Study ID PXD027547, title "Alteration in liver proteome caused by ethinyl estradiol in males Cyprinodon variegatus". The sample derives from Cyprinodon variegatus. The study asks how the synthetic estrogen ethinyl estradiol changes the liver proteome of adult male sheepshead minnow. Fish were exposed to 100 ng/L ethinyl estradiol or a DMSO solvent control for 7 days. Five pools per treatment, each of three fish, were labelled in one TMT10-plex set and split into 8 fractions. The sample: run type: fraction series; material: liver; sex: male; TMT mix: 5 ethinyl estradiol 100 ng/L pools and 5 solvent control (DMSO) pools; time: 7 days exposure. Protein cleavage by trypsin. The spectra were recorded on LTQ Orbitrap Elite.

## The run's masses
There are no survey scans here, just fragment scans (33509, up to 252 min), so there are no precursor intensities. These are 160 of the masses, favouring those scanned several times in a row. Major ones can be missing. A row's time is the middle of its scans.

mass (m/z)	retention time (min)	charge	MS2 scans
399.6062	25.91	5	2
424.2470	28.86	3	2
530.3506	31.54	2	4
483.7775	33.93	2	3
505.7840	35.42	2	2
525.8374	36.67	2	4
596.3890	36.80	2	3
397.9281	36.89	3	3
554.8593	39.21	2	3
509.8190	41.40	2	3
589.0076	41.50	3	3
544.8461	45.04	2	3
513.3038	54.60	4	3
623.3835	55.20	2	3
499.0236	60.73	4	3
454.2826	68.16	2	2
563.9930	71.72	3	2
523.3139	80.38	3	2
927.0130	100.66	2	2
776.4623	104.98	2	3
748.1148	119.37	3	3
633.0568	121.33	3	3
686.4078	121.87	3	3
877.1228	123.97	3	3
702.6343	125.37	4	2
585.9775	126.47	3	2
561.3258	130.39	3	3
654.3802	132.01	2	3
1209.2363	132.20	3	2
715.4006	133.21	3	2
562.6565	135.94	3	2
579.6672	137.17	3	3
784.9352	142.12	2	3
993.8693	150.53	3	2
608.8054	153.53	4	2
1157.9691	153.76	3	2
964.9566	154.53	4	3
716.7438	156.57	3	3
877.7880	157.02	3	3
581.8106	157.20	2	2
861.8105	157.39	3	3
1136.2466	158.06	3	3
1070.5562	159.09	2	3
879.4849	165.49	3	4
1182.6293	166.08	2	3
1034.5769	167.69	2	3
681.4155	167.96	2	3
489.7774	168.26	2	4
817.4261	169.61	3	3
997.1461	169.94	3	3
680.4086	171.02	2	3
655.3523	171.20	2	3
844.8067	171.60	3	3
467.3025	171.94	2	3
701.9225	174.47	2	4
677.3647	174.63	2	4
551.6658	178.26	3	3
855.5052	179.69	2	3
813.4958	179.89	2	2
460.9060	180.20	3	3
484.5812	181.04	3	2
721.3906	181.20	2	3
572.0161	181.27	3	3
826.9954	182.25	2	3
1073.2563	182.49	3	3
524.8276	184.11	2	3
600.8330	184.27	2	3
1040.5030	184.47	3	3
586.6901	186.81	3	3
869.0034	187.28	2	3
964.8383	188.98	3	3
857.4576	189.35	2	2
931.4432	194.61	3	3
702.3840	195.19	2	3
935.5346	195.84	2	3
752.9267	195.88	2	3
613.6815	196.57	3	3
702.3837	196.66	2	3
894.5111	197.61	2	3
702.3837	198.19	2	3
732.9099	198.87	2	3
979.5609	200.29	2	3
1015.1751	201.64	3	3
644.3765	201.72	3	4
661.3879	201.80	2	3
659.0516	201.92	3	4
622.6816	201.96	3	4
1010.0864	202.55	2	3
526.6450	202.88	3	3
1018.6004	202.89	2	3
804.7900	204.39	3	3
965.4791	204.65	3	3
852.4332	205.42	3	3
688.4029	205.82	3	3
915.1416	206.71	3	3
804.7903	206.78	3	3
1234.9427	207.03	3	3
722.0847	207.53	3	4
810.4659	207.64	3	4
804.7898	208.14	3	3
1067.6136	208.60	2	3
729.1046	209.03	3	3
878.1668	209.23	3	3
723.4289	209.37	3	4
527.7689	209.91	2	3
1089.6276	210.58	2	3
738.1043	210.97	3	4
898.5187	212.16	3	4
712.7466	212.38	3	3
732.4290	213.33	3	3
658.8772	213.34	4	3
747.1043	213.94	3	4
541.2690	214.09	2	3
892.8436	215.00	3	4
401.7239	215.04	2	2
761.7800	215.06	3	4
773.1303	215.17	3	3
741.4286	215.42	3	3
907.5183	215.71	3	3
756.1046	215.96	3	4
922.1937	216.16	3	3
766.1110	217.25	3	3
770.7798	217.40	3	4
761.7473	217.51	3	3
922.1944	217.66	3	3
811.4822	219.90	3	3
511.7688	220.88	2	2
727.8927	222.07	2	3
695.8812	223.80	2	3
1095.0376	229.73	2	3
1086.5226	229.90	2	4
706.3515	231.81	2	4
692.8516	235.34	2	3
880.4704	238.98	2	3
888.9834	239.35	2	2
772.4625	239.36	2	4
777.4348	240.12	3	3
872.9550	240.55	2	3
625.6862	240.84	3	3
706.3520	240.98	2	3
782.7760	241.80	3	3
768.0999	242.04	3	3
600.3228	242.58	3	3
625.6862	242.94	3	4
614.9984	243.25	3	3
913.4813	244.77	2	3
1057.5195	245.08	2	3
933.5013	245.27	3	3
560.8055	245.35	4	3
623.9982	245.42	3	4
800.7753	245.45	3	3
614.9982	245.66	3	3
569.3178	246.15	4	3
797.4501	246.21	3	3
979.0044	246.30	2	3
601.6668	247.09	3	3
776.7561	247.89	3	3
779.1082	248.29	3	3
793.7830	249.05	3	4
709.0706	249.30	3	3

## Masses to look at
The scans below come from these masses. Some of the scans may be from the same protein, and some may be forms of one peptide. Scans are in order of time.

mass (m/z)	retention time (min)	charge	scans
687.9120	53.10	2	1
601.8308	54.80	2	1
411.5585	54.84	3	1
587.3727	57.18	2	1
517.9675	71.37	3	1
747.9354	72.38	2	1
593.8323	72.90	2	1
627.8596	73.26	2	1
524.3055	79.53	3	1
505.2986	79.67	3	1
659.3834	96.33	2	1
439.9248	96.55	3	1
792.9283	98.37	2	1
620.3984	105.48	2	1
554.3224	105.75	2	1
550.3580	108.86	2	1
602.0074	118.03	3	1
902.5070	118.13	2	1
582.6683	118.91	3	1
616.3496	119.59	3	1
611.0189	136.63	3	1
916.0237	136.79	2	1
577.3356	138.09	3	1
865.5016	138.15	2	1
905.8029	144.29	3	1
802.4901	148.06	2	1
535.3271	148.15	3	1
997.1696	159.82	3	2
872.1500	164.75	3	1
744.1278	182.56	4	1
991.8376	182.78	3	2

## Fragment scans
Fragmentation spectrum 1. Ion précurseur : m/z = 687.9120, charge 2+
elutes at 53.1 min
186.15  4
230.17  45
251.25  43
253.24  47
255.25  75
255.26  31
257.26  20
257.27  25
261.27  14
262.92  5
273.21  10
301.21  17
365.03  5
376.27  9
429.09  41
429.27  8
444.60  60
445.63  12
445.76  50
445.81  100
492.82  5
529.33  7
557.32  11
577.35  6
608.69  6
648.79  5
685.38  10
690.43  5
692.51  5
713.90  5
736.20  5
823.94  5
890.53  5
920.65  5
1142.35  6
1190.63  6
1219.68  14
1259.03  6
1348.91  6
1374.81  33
Marked peaks: 230.17 (whole tag), 1374.81 (p), 301.21 (b1), 557.32 (b3), 273.21 (a1), 685.38 (b4), 376.27 (y1), 429.27 (b2), 529.33 (a3), 577.35 (y3), 690.43 (y4)
Sequences that fit:
#1 [TMT6plex]-AQQQLSNK[TMT6plex] (fairly high)

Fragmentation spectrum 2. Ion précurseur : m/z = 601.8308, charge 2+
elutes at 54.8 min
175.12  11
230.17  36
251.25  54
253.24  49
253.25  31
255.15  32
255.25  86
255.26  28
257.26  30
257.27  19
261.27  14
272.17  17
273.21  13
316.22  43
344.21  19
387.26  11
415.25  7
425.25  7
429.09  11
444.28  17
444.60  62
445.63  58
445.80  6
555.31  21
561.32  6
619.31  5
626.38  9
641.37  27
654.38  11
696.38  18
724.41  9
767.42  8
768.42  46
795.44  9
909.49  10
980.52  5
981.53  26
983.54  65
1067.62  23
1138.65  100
Marked peaks: 768.42 (b6-CH4SO), 316.22 (a1), 230.17 (whole tag), 255.15 (y2-NH3), 641.37 (y6), 555.31 (b4-CH4SO), 344.21 (b1), 272.17 (y2), 175.12 (y1), 654.38 (b5-CH4SO), 387.26 (a2), 795.44 (y8-CH4SO), 724.41 (y7-CH4SO), 415.25 (b2), 619.31 (b4)
Sequences that fit:
#1 [TMT6plex]-NAM[Oxidation]GVNVPR (high)

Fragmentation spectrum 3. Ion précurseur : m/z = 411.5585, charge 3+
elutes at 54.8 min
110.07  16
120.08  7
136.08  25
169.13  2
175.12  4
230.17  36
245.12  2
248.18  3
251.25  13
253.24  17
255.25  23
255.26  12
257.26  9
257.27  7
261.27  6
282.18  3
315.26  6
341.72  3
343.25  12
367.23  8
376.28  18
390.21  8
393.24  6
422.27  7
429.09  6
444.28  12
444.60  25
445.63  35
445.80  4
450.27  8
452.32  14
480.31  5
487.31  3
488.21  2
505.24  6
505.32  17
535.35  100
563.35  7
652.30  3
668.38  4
Marked peaks: 230.17 (whole tag), 110.07 (immonium H), 452.32 (a2), 343.25 (b1), 390.21 (y3), 563.35 (b3-H2O), 120.08 (immonium F), 505.24 (y4), 315.26 (a1), 480.31 (b2), 175.12 (y1), 652.30 (y5), 282.18 (b3-H2O^2), 488.21 (y4-NH3), 245.12 (y2-NH3)
Sequences that fit:
#1 [TMT6plex]-IHTFN[Deamidated]QSR (fairly high)

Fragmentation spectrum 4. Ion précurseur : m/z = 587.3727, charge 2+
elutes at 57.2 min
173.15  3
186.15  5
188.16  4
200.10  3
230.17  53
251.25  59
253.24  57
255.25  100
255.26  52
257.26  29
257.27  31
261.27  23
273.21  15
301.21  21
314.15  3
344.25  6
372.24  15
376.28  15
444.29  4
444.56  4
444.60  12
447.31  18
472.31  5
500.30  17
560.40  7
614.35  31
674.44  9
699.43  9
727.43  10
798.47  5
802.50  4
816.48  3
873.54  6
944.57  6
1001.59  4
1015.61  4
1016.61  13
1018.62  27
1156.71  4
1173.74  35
Marked peaks: 230.17 (whole tag), 1173.74 (p), 614.35 (b4), 301.21 (b1), 447.31 (y2), 500.30 (b3), 273.21 (a1), 376.28 (y1), 372.24 (b2), 727.43 (b5), 674.44 (y4), 699.43 (a5), 560.40 (y3), 344.25 (a2), 873.54 (y6), 472.31 (a3), 798.47 (b6), 802.50 (y5), 314.15 (int AQN)
Sequences that fit:
#1 [TMT6plex]-AAQNIAK[TMT6plex] (high)

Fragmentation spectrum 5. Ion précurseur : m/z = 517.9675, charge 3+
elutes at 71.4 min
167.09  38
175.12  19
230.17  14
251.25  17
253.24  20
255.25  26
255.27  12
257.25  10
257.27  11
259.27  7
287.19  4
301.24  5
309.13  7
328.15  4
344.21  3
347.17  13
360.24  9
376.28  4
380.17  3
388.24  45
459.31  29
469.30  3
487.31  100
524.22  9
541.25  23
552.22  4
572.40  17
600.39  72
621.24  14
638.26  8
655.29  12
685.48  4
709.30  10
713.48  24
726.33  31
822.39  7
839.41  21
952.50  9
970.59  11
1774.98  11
Marked peaks: 487.31 (b3), 600.39 (b4), 388.24 (b2), 726.33 (y6), 459.31 (a3), 713.48 (b5), 541.25 (y4), 839.41 (y7), 175.12 (y1), 572.40 (a4), 230.17 (whole tag), 347.17 (y3), 655.29 (y5), 709.30 (y6-NH3), 952.50 (y8), 360.24 (a2), 524.22 (y4-NH3), 638.26 (y5-NH3), 309.13 (int NH[Carbamidomethyl]), 822.39 (y7-NH3), 287.19 (b1), 328.15 (y5^2), 685.48 (a5), 380.17 (int ANH[Carbamidomethyl]), 469.30 (b3-H2O)
Sequences that fit:
#1 [TMT6plex]-GTVIIIANH[Carbamidomethyl]GDR (medium)

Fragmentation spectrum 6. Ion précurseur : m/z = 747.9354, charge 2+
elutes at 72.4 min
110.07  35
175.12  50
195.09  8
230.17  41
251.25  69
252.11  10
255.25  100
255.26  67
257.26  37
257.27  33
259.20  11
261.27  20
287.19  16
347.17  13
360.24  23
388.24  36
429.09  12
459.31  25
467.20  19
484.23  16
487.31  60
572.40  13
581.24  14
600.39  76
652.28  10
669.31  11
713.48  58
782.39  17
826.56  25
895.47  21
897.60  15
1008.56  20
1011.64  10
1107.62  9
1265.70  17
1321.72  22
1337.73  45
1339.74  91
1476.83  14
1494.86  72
Marked peaks: 600.39 (b4), 1494.86 (p), 487.31 (b3), 713.48 (b5), 175.12 (y1), 230.17 (whole tag), 388.24 (b2), 110.07 (immonium H), 826.56 (b6), 459.31 (a3), 360.24 (a2), 895.47 (y8), 1008.56 (y9), 467.20 (y4-NH3), 782.39 (y7), 484.23 (y4), 287.19 (b1), 897.60 (b7), 581.24 (y5-NH3), 347.17 (y3), 572.40 (a4), 259.20 (a1), 669.31 (y6), 652.28 (y6-NH3), 1011.64 (b8), 252.11 (int NH), 1107.62 (y10), 195.09 (int HG)
Sequences that fit:
#1 [TMT6plex]-GTVIIIANHGDR (high)

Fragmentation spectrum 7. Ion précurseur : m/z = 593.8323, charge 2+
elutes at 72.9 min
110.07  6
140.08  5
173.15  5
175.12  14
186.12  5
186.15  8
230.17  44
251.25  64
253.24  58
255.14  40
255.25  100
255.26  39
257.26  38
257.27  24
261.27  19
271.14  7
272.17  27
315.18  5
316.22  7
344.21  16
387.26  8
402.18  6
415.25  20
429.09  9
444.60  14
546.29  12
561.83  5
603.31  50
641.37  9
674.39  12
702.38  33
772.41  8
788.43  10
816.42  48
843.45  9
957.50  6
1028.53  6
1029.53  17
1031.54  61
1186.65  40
Compared with scan 2, this peptide measures about 16.00 Da lighter. Recurring here: that scan's b1, b2, y1, y2 and y6. Shifted by that mass: scan 2's b4 to 603.31.
Marked peaks: 603.31 (b4), 816.42 (b6), 230.17 (whole tag), 1186.65 (p), 255.14 (y2-NH3), 702.38 (b5), 272.17 (y2), 415.25 (b2), 344.21 (b1), 175.12 (y1), 674.39 (a5), 546.29 (b3), 788.43 (a6), 843.45 (y8), 641.37 (y6), 772.41 (y7), 387.26 (a2), 316.22 (a1), 271.14 (int GVN), 402.18 (int MGVN)
Sequences that fit:
#1 [TMT6plex]-NAMGVNVPR (high)

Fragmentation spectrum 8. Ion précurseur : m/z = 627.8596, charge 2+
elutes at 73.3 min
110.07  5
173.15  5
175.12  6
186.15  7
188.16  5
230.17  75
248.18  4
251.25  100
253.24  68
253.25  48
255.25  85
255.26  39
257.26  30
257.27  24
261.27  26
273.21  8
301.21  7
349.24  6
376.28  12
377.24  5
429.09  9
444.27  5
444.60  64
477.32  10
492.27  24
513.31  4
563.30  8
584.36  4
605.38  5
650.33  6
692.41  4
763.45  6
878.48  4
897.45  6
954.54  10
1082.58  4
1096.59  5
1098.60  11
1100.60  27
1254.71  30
Marked peaks: 230.17 (whole tag), 1254.71 (p), 492.27 (b2), 376.28 (y1), 477.32 (y2), 563.30 (b3), 650.33 (b4), 349.24 (a1), 763.45 (y5), 377.24 (b1), 605.38 (y3), 878.48 (y6), 692.41 (y4)
Sequences that fit:
#1 [TMT6plex]-FDASQTK[TMT6plex] (fairly high)

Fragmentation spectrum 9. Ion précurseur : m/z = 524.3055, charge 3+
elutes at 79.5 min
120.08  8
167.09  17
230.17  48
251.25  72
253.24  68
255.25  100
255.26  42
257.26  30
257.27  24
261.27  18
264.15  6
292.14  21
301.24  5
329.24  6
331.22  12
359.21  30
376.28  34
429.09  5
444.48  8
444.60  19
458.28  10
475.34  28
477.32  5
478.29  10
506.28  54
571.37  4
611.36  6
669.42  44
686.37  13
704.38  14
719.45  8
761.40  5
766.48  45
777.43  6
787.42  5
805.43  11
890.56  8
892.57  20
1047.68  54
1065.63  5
Marked peaks: 506.28 (b2), 230.17 (whole tag), 766.48 (y4), 669.42 (y3), 376.28 (y1), 359.21 (b1), 475.34 (y2), 704.38 (b4), 686.37 (b4-H2O), 331.22 (a1), 805.43 (b5), 478.29 (a2), 120.08 (immonium F), 777.43 (a5), 787.42 (b5-H2O), 1065.63 (y7)
Sequences that fit:
#1 [TMT6plex]-EFPTTPH[Carbamidomethyl]VK[TMT6plex] (fairly high)

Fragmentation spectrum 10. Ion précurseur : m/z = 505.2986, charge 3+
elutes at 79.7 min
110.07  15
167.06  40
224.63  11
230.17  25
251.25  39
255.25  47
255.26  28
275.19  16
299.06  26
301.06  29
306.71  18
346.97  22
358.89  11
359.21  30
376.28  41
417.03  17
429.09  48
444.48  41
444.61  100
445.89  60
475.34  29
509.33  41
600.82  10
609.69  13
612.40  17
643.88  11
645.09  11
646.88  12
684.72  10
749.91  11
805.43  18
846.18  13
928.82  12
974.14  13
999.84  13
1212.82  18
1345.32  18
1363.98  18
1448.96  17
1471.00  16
Compared with scan 9, the neutral mass is about 57.02 Da lighter. The peaks in common include that scan's b1, b5, y1 and y2. Shifted by that mass: that scan's y3 to 612.40.
Marked peaks: 376.28 (y1), 359.21 (b1), 475.34 (y2), 230.17 (whole tag), 306.71 (y3^2), 805.43 (b5), 612.40 (y3), 110.07 (immonium H)
Sequences that fit:
#1 [TMT6plex]-EFPTTPHVK[TMT6plex] (high)

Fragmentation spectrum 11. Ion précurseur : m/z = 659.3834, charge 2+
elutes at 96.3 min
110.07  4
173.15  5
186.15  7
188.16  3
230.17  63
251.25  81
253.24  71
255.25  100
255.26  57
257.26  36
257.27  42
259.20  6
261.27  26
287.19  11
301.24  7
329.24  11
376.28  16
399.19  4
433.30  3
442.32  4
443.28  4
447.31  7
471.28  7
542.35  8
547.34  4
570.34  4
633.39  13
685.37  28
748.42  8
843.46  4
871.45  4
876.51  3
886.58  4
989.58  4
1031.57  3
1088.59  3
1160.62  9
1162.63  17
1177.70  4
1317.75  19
Marked peaks: 230.17 (whole tag), 685.37 (b5), 376.28 (y1), 633.39 (y3), 287.19 (b1), 542.35 (a4), 748.42 (y4), 447.31 (y2), 471.28 (b3), 259.20 (a1), 570.34 (b4), 871.45 (b6), 443.28 (a3), 843.46 (a6), 1031.57 (y7)
Sequences that fit:
#1 [TMT6plex]-GPSVDWAK[TMT6plex] (high)

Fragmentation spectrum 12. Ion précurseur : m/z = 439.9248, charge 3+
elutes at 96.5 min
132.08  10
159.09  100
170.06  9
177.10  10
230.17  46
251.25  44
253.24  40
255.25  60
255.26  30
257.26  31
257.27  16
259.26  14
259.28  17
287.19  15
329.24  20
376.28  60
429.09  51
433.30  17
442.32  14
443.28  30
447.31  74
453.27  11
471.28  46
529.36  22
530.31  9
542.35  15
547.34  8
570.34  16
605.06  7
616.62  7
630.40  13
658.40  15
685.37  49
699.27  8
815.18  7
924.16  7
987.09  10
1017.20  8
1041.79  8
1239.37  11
The same neutral mass as scan 11, at another charge and at about the same time. Shared peaks include scan 11's b1, b3, b4, b5, y1 and y2.
Marked peaks: 159.09 (immonium W), 447.31 (y2), 376.28 (y1), 685.37 (b5), 230.17 (whole tag), 471.28 (b3), 443.28 (a3), 570.34 (b4), 542.35 (a4), 287.19 (b1), 453.27 (b3-H2O)
Sequences that fit:
#1 [TMT6plex]-GPSVDWAK[TMT6plex] (high)

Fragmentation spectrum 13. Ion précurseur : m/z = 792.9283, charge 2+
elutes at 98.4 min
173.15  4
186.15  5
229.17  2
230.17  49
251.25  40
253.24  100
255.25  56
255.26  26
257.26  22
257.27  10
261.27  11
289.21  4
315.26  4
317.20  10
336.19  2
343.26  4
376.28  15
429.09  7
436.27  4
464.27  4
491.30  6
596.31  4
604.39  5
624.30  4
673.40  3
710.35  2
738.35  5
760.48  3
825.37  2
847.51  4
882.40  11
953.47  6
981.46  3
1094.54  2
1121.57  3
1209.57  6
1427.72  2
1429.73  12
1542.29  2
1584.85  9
Marked peaks: 230.17 (whole tag), 376.28 (y1), 882.40 (b6), 317.20 (b1), 1584.85 (p), 491.30 (y2), 1209.57 (b9), 953.47 (a7), 604.39 (y3), 738.35 (b4), 847.51 (y6), 596.31 (a3), 289.21 (a1), 436.27 (a2), 624.30 (b3), 464.27 (b2), 981.46 (b7), 1121.57 (y8), 760.48 (y5), 710.35 (a4), 825.37 (b5), 1094.54 (b8)
Sequences that fit:
#1 [TMT6plex]-SFC[Carbamidomethyl]NSGVLDK[TMT6plex] (high)

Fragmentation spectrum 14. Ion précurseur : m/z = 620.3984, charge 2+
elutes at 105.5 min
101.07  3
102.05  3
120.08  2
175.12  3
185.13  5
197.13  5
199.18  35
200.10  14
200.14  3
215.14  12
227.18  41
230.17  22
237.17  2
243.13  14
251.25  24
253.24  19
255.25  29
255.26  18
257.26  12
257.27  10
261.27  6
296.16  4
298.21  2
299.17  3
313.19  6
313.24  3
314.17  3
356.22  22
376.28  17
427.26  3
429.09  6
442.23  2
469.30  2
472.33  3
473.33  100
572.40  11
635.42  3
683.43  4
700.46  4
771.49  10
Marked peaks: 473.33 (y2), 227.18 (b2), 199.18 (a2), 230.17 (whole tag), 356.22 (b3), 376.28 (y1), 200.10 (int AQ), 243.13 (int LE), 215.14 (int LE-CO), 572.40 (y3), 771.49 (y5), 313.19 (int IAQ), 197.13 (int VP), 185.13 (int IA), 683.43 (y4-NH3), 700.46 (y4), 296.16 (int EIA-H2O), 314.17 (int EIA), 427.26 (int LEIA), 101.07 (immonium Q), 299.17 (int AQV), 102.05 (immonium E), 442.23 (int EIAQ), 469.30 (b4)
Sequences that fit:
#1 LLEIAQVPK[TMT6plex] (high)

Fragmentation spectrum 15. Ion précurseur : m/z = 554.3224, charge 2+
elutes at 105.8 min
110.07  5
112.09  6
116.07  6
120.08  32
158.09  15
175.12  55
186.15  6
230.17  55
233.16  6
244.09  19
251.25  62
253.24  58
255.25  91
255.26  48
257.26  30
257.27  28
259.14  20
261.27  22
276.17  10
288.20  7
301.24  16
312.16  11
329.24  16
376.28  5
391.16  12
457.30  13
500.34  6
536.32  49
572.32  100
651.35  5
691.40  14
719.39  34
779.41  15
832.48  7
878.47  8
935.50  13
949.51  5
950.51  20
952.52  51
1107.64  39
Marked peaks: 572.32 (b3), 175.12 (y1), 230.17 (whole tag), 536.32 (y4), 1107.64 (p), 719.39 (b4), 120.08 (immonium F), 259.14 (y2-NH3), 329.24 (b1), 301.24 (a1), 779.41 (y6), 158.09 (y1-NH3), 691.40 (a4), 457.30 (b2), 391.16 (int QDF), 276.17 (y2), 832.48 (b5), 112.09 (immonium R-NH3), 651.35 (y5)
Sequences that fit:
#1 [TMT6plex]-VQDFLTR (high)

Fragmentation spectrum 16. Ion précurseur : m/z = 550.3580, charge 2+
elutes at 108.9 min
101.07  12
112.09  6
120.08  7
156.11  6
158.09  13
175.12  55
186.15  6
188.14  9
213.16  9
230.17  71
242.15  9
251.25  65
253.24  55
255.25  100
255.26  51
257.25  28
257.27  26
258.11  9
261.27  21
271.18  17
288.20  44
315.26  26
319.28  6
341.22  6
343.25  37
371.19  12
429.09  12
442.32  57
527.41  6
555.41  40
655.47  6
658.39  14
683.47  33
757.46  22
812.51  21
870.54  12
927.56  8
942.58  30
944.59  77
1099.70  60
Marked peaks: 230.17 (whole tag), 1099.70 (p), 442.32 (b2), 175.12 (y1), 288.20 (y2), 555.41 (b3), 343.25 (b1), 683.47 (b4), 315.26 (a1), 757.46 (y6), 812.51 (b5), 271.18 (y2-NH3), 658.39 (y5), 158.09 (y1-NH3), 371.19 (int LQE), 101.07 (immonium Q), 527.41 (a3), 341.22 (int VLQ), 112.09 (immonium R-NH3), 655.47 (a4)
Sequences that fit:
#1 [TMT6plex]-IVLQELR (fairly high)
#2 [TMT6plex]-LVLQELR (very low)
These differ only by I and L, which have the same mass.

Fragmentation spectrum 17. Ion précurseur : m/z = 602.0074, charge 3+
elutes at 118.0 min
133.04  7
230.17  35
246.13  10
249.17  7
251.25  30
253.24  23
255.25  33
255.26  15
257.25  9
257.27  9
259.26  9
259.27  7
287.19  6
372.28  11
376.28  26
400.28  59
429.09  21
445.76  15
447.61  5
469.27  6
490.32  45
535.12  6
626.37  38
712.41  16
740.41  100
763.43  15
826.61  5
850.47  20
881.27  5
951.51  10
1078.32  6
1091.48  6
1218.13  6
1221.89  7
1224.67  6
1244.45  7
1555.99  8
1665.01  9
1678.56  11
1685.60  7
Marked peaks: 740.41 (b5), 400.28 (b2), 490.32 (y2), 626.37 (b4), 230.17 (whole tag), 376.28 (y1), 850.47 (y5), 712.41 (a5), 763.43 (y4), 372.28 (a2), 951.51 (y6), 133.04 (immonium C(cam)), 287.19 (b1)
Sequences that fit:
#1 [TMT6plex]-GLPENITSC[Carbamidomethyl]LNK[TMT6plex] (high)

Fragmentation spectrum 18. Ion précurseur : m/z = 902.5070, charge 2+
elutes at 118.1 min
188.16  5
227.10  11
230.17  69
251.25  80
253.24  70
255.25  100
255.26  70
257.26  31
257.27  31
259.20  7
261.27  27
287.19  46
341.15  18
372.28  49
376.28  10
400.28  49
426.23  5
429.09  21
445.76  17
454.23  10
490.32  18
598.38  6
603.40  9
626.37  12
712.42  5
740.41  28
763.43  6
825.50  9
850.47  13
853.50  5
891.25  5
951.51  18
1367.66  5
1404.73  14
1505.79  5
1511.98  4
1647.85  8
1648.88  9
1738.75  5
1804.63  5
The same neutral mass as scan 17, in a different charge state and at about the same time. The peaks in common include that scan's b2, b4, b5, y1, y2, y4, y5 and y6.
Marked peaks: 230.17 (whole tag), 400.28 (b2), 372.28 (a2), 287.19 (b1), 740.41 (b5), 951.51 (y6), 490.32 (y2), 341.15 (int PEN), 1404.73 (y10), 850.47 (y5), 626.37 (b4), 376.28 (y1), 454.23 (int LPEN), 603.40 (y3), 825.50 (a6), 259.20 (a1), 763.43 (y4), 598.38 (a4), 853.50 (b6), 712.42 (a5)
Sequences that fit:
#1 [TMT6plex]-GLPENITSC[Carbamidomethyl]LNK[TMT6plex] (high)

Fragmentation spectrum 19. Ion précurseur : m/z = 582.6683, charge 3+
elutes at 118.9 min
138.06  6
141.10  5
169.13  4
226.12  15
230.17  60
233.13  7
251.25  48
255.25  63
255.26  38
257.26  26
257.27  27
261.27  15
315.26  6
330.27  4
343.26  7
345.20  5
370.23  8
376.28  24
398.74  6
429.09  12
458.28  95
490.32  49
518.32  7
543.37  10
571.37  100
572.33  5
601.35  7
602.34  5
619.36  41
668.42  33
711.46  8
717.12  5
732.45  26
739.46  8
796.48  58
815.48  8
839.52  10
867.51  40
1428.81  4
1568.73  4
Marked peaks: 571.37 (b3), 458.28 (b2), 230.17 (whole tag), 796.48 (b6), 490.32 (y2), 619.36 (y3), 867.51 (b7), 668.42 (b4), 732.45 (y4), 376.28 (y1), 226.12 (int PAG), 839.52 (a7), 543.37 (a3), 815.48 (y5-CH4SO), 711.46 (a5), 739.46 (b5), 601.35 (y3-H2O), 343.26 (b1), 315.26 (a1), 602.34 (y3-NH3)
Sequences that fit:
#1 [TMT6plex]-IDIPAGAM[Oxidation]LENK[TMT6plex] (high)

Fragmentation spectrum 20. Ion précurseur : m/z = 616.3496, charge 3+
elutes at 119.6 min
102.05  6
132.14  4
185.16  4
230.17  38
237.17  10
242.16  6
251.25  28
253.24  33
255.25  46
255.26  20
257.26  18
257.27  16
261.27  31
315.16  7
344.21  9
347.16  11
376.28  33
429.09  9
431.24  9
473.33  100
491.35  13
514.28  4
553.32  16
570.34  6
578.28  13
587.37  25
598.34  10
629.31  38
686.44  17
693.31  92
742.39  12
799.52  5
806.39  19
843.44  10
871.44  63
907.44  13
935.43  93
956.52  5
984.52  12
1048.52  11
Marked peaks: 473.33 (y2), 935.43 (b6), 693.31 (b4), 871.44 (b6-CH4SO), 230.17 (whole tag), 629.31 (b4-CH4SO), 376.28 (y1), 587.37 (y3), 806.39 (b5), 686.44 (y4), 578.28 (b3), 907.44 (a6), 984.52 (b7-CH4SO), 742.39 (b5-CH4SO), 1048.52 (b7), 237.17 (y2^2), 344.21 (b1), 431.24 (b2), 570.34 (y3-NH3), 102.05 (immonium E), 799.52 (y5), 514.28 (b3-CH4SO)
Sequences that fit:
#1 [TMT6plex]-NSM[Oxidation]DLEIIVNPK[TMT6plex] (high)

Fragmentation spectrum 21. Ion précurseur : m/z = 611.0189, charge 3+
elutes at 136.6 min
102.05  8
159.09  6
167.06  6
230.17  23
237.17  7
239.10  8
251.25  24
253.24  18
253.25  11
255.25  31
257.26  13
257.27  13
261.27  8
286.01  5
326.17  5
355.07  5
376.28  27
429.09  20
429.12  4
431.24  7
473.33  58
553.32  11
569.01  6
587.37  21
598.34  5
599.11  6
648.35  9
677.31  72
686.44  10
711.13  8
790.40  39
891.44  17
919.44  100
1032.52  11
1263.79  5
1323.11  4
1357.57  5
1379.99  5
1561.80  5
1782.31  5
Relative to scan 20, the neutral mass is about 15.99 Da lighter. Shared peaks include scan 20's b2, y1, y2, y2^2, y3 and y4. Moved by the same mass: scan 20's b4 to 677.31, b5 to 790.40, b6 to 919.44, b7 to 1032.52.
Marked peaks: 919.44 (b6), 677.31 (b4), 473.33 (y2), 790.40 (b5), 376.28 (y1), 230.17 (whole tag), 587.37 (y3), 1032.52 (b7), 686.44 (y4), 102.05 (immonium E), 431.24 (b2), 237.17 (y2^2)
Sequences that fit:
#1 [TMT6plex]-NSMDLEIIVNPK[TMT6plex] (high)

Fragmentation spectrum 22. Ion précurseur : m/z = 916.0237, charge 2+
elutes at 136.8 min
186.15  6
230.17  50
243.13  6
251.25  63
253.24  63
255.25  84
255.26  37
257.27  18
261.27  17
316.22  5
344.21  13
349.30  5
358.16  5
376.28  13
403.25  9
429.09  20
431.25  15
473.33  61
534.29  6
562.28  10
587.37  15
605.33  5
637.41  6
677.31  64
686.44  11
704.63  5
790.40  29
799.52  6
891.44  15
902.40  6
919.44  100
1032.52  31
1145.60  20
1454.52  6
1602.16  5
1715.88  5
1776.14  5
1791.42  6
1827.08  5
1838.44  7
The same neutral mass as scan 21, in a different charge state and at about the same time. Shared peaks include scan 21's b4, b5, b6, b7, y1, y2, y3 and y4.
Marked peaks: 919.44 (b6), 677.31 (b4), 473.33 (y2), 230.17 (whole tag), 1032.52 (b7), 790.40 (b5), 1145.60 (b8), 587.37 (y3), 431.25 (b2), 891.44 (a6), 376.28 (y1), 344.21 (b1), 686.44 (y4), 562.28 (b3), 403.25 (a2), 799.52 (y5), 243.13 (int LE), 534.29 (a3), 316.22 (a1), 358.16 (int DLE)
Sequences that fit:
#1 [TMT6plex]-NSMDLEIIVNPK[TMT6plex] (high)

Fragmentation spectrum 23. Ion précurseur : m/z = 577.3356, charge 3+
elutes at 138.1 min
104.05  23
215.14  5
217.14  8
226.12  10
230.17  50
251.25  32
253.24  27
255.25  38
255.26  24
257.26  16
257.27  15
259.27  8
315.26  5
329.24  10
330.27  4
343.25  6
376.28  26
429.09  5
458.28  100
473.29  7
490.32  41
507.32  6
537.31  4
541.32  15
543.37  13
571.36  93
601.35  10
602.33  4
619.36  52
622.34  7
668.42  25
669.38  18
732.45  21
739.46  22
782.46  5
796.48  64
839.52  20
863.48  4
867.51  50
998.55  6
Compared with scan 19, the neutral mass is about 16.00 Da lighter. Shared peaks include that scan's b4, b5, b6, b7, y1, y2, y3 and y4.
Marked peaks: 458.28 (b2), 571.36 (b3), 796.48 (b6), 619.36 (y3), 230.17 (whole tag), 867.51 (b7), 490.32 (y2), 376.28 (y1), 668.42 (b4), 104.05 (immonium M), 739.46 (b5), 732.45 (y4), 839.52 (a7), 543.37 (a3), 226.12 (int PAG), 601.35 (y3-H2O), 473.29 (y2-NH3), 343.25 (b1), 998.55 (b8), 315.26 (a1), 602.33 (y3-NH3), 863.48 (y5)
Sequences that fit:
#1 [TMT6plex]-IDIPAGAMLENK[TMT6plex] (high)

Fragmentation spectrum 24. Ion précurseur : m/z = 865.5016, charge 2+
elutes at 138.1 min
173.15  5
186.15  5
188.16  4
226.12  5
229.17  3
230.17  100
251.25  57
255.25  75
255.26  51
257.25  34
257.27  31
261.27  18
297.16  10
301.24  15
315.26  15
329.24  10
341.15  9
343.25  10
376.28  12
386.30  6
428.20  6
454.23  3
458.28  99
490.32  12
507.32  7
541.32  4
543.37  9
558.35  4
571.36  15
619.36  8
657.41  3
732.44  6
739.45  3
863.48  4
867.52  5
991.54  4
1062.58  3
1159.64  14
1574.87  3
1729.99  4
The same neutral mass as scan 23, in a different charge state and at about the same time. Recurring here: that scan's b3, b5, b7, y1, y2, y3, y4 and y5.
Marked peaks: 230.17 (whole tag), 458.28 (b2), 571.36 (b3), 315.26 (a1), 1159.64 (y9), 490.32 (y2), 376.28 (y1), 297.16 (int PAGA), 343.25 (b1), 543.37 (a3), 619.36 (y3), 732.44 (y4), 428.20 (int PAGAM), 226.12 (int PAG), 867.52 (b7), 991.54 (y7), 863.48 (y5), 1729.99 (p), 1062.58 (y8), 739.45 (b5)
Sequences that fit:
#1 [TMT6plex]-IDIPAGAMLENK[TMT6plex] (high)

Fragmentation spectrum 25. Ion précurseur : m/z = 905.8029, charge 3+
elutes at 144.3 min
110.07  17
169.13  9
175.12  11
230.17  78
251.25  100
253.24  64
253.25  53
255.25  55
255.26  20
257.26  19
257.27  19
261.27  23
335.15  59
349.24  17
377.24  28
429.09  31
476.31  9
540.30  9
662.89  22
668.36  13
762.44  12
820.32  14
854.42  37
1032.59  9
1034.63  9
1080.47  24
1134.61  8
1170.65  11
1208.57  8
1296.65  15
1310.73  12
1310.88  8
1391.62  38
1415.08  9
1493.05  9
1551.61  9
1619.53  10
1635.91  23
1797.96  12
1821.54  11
Marked peaks: 230.17 (whole tag), 335.15 (y2), 1391.62 (y12), 854.42 (b5), 377.24 (b1), 1080.47 (y9), 1635.91 (b10), 662.89 (b7^2), 349.24 (a1), 820.32 (y7), 668.36 (b3), 175.12 (y1), 540.30 (b2)
Sequences that fit:
#1 [TMT6plex]-FYQADLK[TMT6plex]PVDFIGSPEDC[Carbamidomethyl]R (high)

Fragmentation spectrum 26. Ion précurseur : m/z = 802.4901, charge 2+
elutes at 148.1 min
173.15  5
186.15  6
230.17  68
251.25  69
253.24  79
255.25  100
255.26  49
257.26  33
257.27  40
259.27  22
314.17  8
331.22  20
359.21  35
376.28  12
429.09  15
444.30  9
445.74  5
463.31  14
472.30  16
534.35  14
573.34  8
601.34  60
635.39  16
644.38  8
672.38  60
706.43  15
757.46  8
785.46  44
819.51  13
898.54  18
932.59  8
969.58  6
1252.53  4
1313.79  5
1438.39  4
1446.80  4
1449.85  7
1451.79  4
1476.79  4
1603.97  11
Marked peaks: 230.17 (whole tag), 672.38 (b4), 601.34 (b3), 785.46 (b5), 359.21 (b1), 331.22 (a1), 898.54 (b6), 635.39 (y4), 472.30 (b2), 706.43 (y5), 463.31 (y2), 534.35 (y3), 819.51 (y6), 376.28 (y1), 1603.97 (p), 444.30 (a2), 644.38 (a4), 314.17 (int LEA), 573.34 (a3), 757.46 (a5), 932.59 (y7), 969.58 (b7)
Sequences that fit:
#1 [TMT6plex]-ELEALLATASK[TMT6plex] (high)

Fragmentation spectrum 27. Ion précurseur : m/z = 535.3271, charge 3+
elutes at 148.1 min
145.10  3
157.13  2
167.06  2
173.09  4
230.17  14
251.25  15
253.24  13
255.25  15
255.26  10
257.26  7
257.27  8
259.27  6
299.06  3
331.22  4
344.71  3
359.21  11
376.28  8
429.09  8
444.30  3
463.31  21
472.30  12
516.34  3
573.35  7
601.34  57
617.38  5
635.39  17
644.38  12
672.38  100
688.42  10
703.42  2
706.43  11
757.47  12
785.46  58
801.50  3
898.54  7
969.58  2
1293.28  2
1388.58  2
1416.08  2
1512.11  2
The same neutral mass as scan 26, at another charge and at about the same time. Shared peaks include that scan's b4, b5, b6, b7, y1, y2, y4 and y5.
Marked peaks: 672.38 (b4), 785.46 (b5), 601.34 (b3), 463.31 (y2), 635.39 (y4), 230.17 (whole tag), 644.38 (a4), 472.30 (b2), 757.47 (a5), 706.43 (y5), 359.21 (b1), 688.42 (y5-H2O), 376.28 (y1), 573.35 (a3), 898.54 (b6), 617.38 (y4-H2O), 173.09 (int AT), 331.22 (a1), 801.50 (y6-H2O), 516.34 (y3-H2O), 145.10 (int AT-CO), 344.71 (y5-H2O^2), 444.30 (a2), 969.58 (b7)
Sequences that fit:
#1 [TMT6plex]-ELEALLATASK[TMT6plex] (high)

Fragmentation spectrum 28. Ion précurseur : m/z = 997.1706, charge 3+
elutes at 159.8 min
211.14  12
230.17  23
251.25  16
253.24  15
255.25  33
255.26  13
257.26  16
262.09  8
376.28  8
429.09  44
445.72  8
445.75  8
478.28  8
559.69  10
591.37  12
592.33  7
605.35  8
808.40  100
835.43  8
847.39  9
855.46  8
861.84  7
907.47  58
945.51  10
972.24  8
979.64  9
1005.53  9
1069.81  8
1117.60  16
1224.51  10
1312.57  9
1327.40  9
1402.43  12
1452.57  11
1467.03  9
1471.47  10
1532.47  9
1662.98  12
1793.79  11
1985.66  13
Marked peaks: 808.40 (b5), 907.47 (b6), 230.17 (whole tag), 1117.60 (b8), 591.37 (y3), 478.28 (b2), 835.43 (y5), 376.28 (y1), 592.33 (b3)
Sequences that fit:
#1 [TMT6plex]-TFNTDVPLVLM[Oxidation]NSFNTDEDTNK[TMT6plex] (fairly high)

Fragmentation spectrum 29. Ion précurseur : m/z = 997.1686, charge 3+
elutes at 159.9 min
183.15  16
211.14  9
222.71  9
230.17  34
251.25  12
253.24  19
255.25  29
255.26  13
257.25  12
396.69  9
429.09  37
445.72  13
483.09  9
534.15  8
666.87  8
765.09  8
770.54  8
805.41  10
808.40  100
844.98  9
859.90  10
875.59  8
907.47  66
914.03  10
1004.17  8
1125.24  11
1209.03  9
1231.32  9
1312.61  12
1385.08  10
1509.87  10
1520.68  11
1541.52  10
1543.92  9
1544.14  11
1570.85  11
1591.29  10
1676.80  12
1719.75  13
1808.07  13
Marked peaks: 808.40 (b5), 907.47 (b6), 230.17 (whole tag), 1312.61 (y9)
Sequences that fit:
#1 [TMT6plex]-TFNTDVPLVLM[Oxidation]NSFNTDEDTNK[TMT6plex] (low)

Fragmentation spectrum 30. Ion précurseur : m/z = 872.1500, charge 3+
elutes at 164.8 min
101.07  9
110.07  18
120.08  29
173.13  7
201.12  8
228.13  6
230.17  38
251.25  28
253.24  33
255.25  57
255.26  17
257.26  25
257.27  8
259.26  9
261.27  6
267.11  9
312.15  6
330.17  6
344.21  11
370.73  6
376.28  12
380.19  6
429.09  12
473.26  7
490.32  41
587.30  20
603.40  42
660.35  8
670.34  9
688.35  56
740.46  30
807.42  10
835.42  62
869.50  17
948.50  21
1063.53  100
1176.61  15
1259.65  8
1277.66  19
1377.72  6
Marked peaks: 1063.53 (b7), 835.42 (b5), 688.35 (b4), 603.40 (y3), 490.32 (y2), 230.17 (whole tag), 740.46 (y4), 120.08 (immonium F), 948.50 (b6), 587.30 (b3), 1277.66 (b9), 110.07 (immonium H), 869.50 (y5), 1176.61 (b8), 376.28 (y1), 344.21 (b1), 807.42 (a5), 267.11 (int EH), 670.34 (b4-H2O), 101.07 (immonium Q), 660.35 (a4), 1259.65 (b9-H2O), 201.12 (int TV), 473.26 (b2), 173.13 (int TV-CO), 312.15 (int DLT-H2O), 228.13 (int VQ), 370.73 (y4^2), 330.17 (int DLT), 380.19 (int IEH)
Sequences that fit:
#1 [TMT6plex]-NENTFLDLTVQQIEHLNK[TMT6plex] (high)

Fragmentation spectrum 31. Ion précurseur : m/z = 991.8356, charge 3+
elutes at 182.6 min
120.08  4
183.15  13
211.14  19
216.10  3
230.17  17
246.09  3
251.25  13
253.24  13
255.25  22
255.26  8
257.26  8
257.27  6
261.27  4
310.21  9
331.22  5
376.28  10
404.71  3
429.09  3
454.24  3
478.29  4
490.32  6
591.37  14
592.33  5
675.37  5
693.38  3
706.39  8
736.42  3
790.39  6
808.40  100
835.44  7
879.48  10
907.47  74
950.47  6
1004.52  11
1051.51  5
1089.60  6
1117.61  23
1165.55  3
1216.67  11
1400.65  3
Against scan 28, the neutral mass is about 16.01 Da lighter. Shared peaks include that scan's b2, b3, b5, b6, b8, y1, y3 and y5.
Marked peaks: 808.40 (b5), 907.47 (b6), 1117.61 (b8), 211.14 (int PL), 230.17 (whole tag), 591.37 (y3), 183.15 (int PL-CO), 1004.52 (b7), 1216.67 (b9), 879.48 (a6), 376.28 (y1), 310.21 (int VPL), 706.39 (y4), 835.44 (y5), 790.39 (b5-H2O), 490.32 (y2), 950.47 (y6), 592.33 (b3), 331.22 (b1), 675.37 (b4-H2O), 1051.51 (y7), 478.29 (b2), 120.08 (immonium F), 1165.55 (y8), 693.38 (b4), 216.10 (int NT), 246.09 (int MN)
Sequences that fit:
#1 [TMT6plex]-TFNTDVPLVLMNSFNTDEDTNK[TMT6plex] (high)

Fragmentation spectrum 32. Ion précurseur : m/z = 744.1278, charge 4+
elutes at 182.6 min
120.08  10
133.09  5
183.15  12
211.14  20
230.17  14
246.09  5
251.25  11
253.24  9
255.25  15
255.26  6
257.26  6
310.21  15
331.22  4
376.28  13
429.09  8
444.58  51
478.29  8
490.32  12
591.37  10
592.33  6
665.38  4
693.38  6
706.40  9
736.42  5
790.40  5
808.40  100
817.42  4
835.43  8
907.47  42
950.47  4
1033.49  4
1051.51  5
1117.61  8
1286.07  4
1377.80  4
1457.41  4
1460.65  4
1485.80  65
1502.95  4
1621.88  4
The same neutral mass as scan 31, at another charge and at about the same time. Shared peaks include scan 31's b8, y1, y2, y3, y4, y5, y6 and y7.
Marked peaks: 808.40 (b5), 907.47 (b6), 211.14 (int PL), 310.21 (int VPL), 230.17 (whole tag), 376.28 (y1), 183.15 (int PL-CO), 490.32 (y2), 120.08 (immonium F), 591.37 (y3), 706.40 (y4), 478.29 (b2), 835.43 (y5), 1117.61 (b8), 592.33 (b3), 693.38 (b4), 790.40 (b5-H2O), 246.09 (int MN), 1051.51 (y7), 817.42 (y5-H2O), 1033.49 (y7-H2O), 331.22 (b1), 665.38 (a4), 950.47 (y6)
Sequences that fit:
#1 [TMT6plex]-TFNTDVPLVLMNSFNTDEDTNK[TMT6plex] (high)

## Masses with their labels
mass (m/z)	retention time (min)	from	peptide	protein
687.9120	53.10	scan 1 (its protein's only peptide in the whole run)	[TMT6plex]-AQQQLSNK[TMT6plex]	non-specific serine/threonine protein kinase (A0A3Q2FL40) (rests on one peptide)
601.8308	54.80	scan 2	[TMT6plex]-NAM[Oxidation]GVNVPR	UTP--glucose-1-phosphate uridylyltransferase (A0A3Q2D5E9)
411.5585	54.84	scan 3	[TMT6plex]-IHTFN[Deamidated]QSR	UTP--glucose-1-phosphate uridylyltransferase (A0A3Q2D5E9)
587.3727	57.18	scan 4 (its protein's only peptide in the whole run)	[TMT6plex]-AAQNIAK[TMT6plex]	Prohibitin (A0A3Q2DDT2) (rests on one peptide)
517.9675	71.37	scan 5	[TMT6plex]-GTVIIIANH[Carbamidomethyl]GDR (uncertain)	UTP--glucose-1-phosphate uridylyltransferase (A0A3Q2D5E9), if the peptide is right
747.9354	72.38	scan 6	[TMT6plex]-GTVIIIANHGDR	UTP--glucose-1-phosphate uridylyltransferase (A0A3Q2D5E9)
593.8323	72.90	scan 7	[TMT6plex]-NAMGVNVPR	UTP--glucose-1-phosphate uridylyltransferase (A0A3Q2D5E9)
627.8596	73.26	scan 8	[TMT6plex]-FDASQTK[TMT6plex]	Leukocyte elastase inhibitor (A0A3Q2CFD5)
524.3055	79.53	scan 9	[TMT6plex]-EFPTTPH[Carbamidomethyl]VK[TMT6plex]	UTP--glucose-1-phosphate uridylyltransferase (A0A3Q2D5E9)
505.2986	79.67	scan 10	[TMT6plex]-EFPTTPHVK[TMT6plex]	UTP--glucose-1-phosphate uridylyltransferase (A0A3Q2D5E9)
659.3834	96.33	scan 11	[TMT6plex]-GPSVDWAK[TMT6plex]	UTP--glucose-1-phosphate uridylyltransferase (A0A3Q2D5E9)
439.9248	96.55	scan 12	[TMT6plex]-GPSVDWAK[TMT6plex]	UTP--glucose-1-phosphate uridylyltransferase (A0A3Q2D5E9)
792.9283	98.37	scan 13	[TMT6plex]-SFC[Carbamidomethyl]NSGVLDK[TMT6plex]	UTP--glucose-1-phosphate uridylyltransferase (A0A3Q2D5E9)
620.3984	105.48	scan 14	LLEIAQVPK[TMT6plex]	UTP--glucose-1-phosphate uridylyltransferase (A0A3Q2D5E9)
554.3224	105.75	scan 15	[TMT6plex]-VQDFLTR	UTP--glucose-1-phosphate uridylyltransferase (A0A3Q2D5E9)
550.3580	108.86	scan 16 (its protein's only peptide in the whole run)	[TMT6plex]-IVLQELR	Ubiquitin-conjugating enzyme E2 variant 2 (A0A3Q2E9C8) (rests on one peptide)
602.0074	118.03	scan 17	[TMT6plex]-GLPENITSC[Carbamidomethyl]LNK[TMT6plex]	UTP--glucose-1-phosphate uridylyltransferase (A0A3Q2D5E9)
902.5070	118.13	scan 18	[TMT6plex]-GLPENITSC[Carbamidomethyl]LNK[TMT6plex]	UTP--glucose-1-phosphate uridylyltransferase (A0A3Q2D5E9)
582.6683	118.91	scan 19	[TMT6plex]-IDIPAGAM[Oxidation]LENK[TMT6plex]	UTP--glucose-1-phosphate uridylyltransferase (A0A3Q2D5E9)
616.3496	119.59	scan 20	[TMT6plex]-NSM[Oxidation]DLEIIVNPK[TMT6plex]	UTP--glucose-1-phosphate uridylyltransferase (A0A3Q2D5E9)
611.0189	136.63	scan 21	[TMT6plex]-NSMDLEIIVNPK[TMT6plex]	UTP--glucose-1-phosphate uridylyltransferase (A0A3Q2D5E9)
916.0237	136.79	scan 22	[TMT6plex]-NSMDLEIIVNPK[TMT6plex]	UTP--glucose-1-phosphate uridylyltransferase (A0A3Q2D5E9)
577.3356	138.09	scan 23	[TMT6plex]-IDIPAGAMLENK[TMT6plex]	UTP--glucose-1-phosphate uridylyltransferase (A0A3Q2D5E9)
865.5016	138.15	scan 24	[TMT6plex]-IDIPAGAMLENK[TMT6plex]	UTP--glucose-1-phosphate uridylyltransferase (A0A3Q2D5E9)
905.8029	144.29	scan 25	[TMT6plex]-FYQADLK[TMT6plex]PVDFIGSPEDC[Carbamidomethyl]R	Leukocyte elastase inhibitor (A0A3Q2CFD5)
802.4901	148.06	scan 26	[TMT6plex]-ELEALLATASK[TMT6plex]	UTP--glucose-1-phosphate uridylyltransferase (A0A3Q2D5E9)
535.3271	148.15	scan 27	[TMT6plex]-ELEALLATASK[TMT6plex]	UTP--glucose-1-phosphate uridylyltransferase (A0A3Q2D5E9)
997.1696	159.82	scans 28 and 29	[TMT6plex]-TFNTDVPLVLM[Oxidation]NSFNTDEDTNK[TMT6plex]	UTP--glucose-1-phosphate uridylyltransferase (A0A3Q2D5E9)
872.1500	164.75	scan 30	[TMT6plex]-NENTFLDLTVQQIEHLNK[TMT6plex]	UTP--glucose-1-phosphate uridylyltransferase (A0A3Q2D5E9)
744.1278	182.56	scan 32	[TMT6plex]-TFNTDVPLVLMNSFNTDEDTNK[TMT6plex]	UTP--glucose-1-phosphate uridylyltransferase (A0A3Q2D5E9)
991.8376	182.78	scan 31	[TMT6plex]-TFNTDVPLVLMNSFNTDEDTNK[TMT6plex]	UTP--glucose-1-phosphate uridylyltransferase (A0A3Q2D5E9)

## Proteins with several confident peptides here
- Scans 2, 3, 6, 7, 9, 10, 11, 12, 13, 14, 15, 17, 18, 19, 20, 21, 22, 23, 24, 26, 27, 28, 30, 31 and 32: 14 peptides of UTP--glucose-1-phosphate uridylyltransferase (A0A3Q2D5E9). These scans cover residues 31-41, 66-73, 92-103, 130-169, 181-188, 225-234, 300-308, 342-353, 377-385, 419-427, 435-441 and 470-493 of its 504 residues. Scans 5 and 29 may belong here too.
- Scans 8 and 25: 2 peptides of Leukocyte elastase inhibitor (A0A3Q2CFD5). These scans cover residues 177-195 and 241-247 of its 446 residues.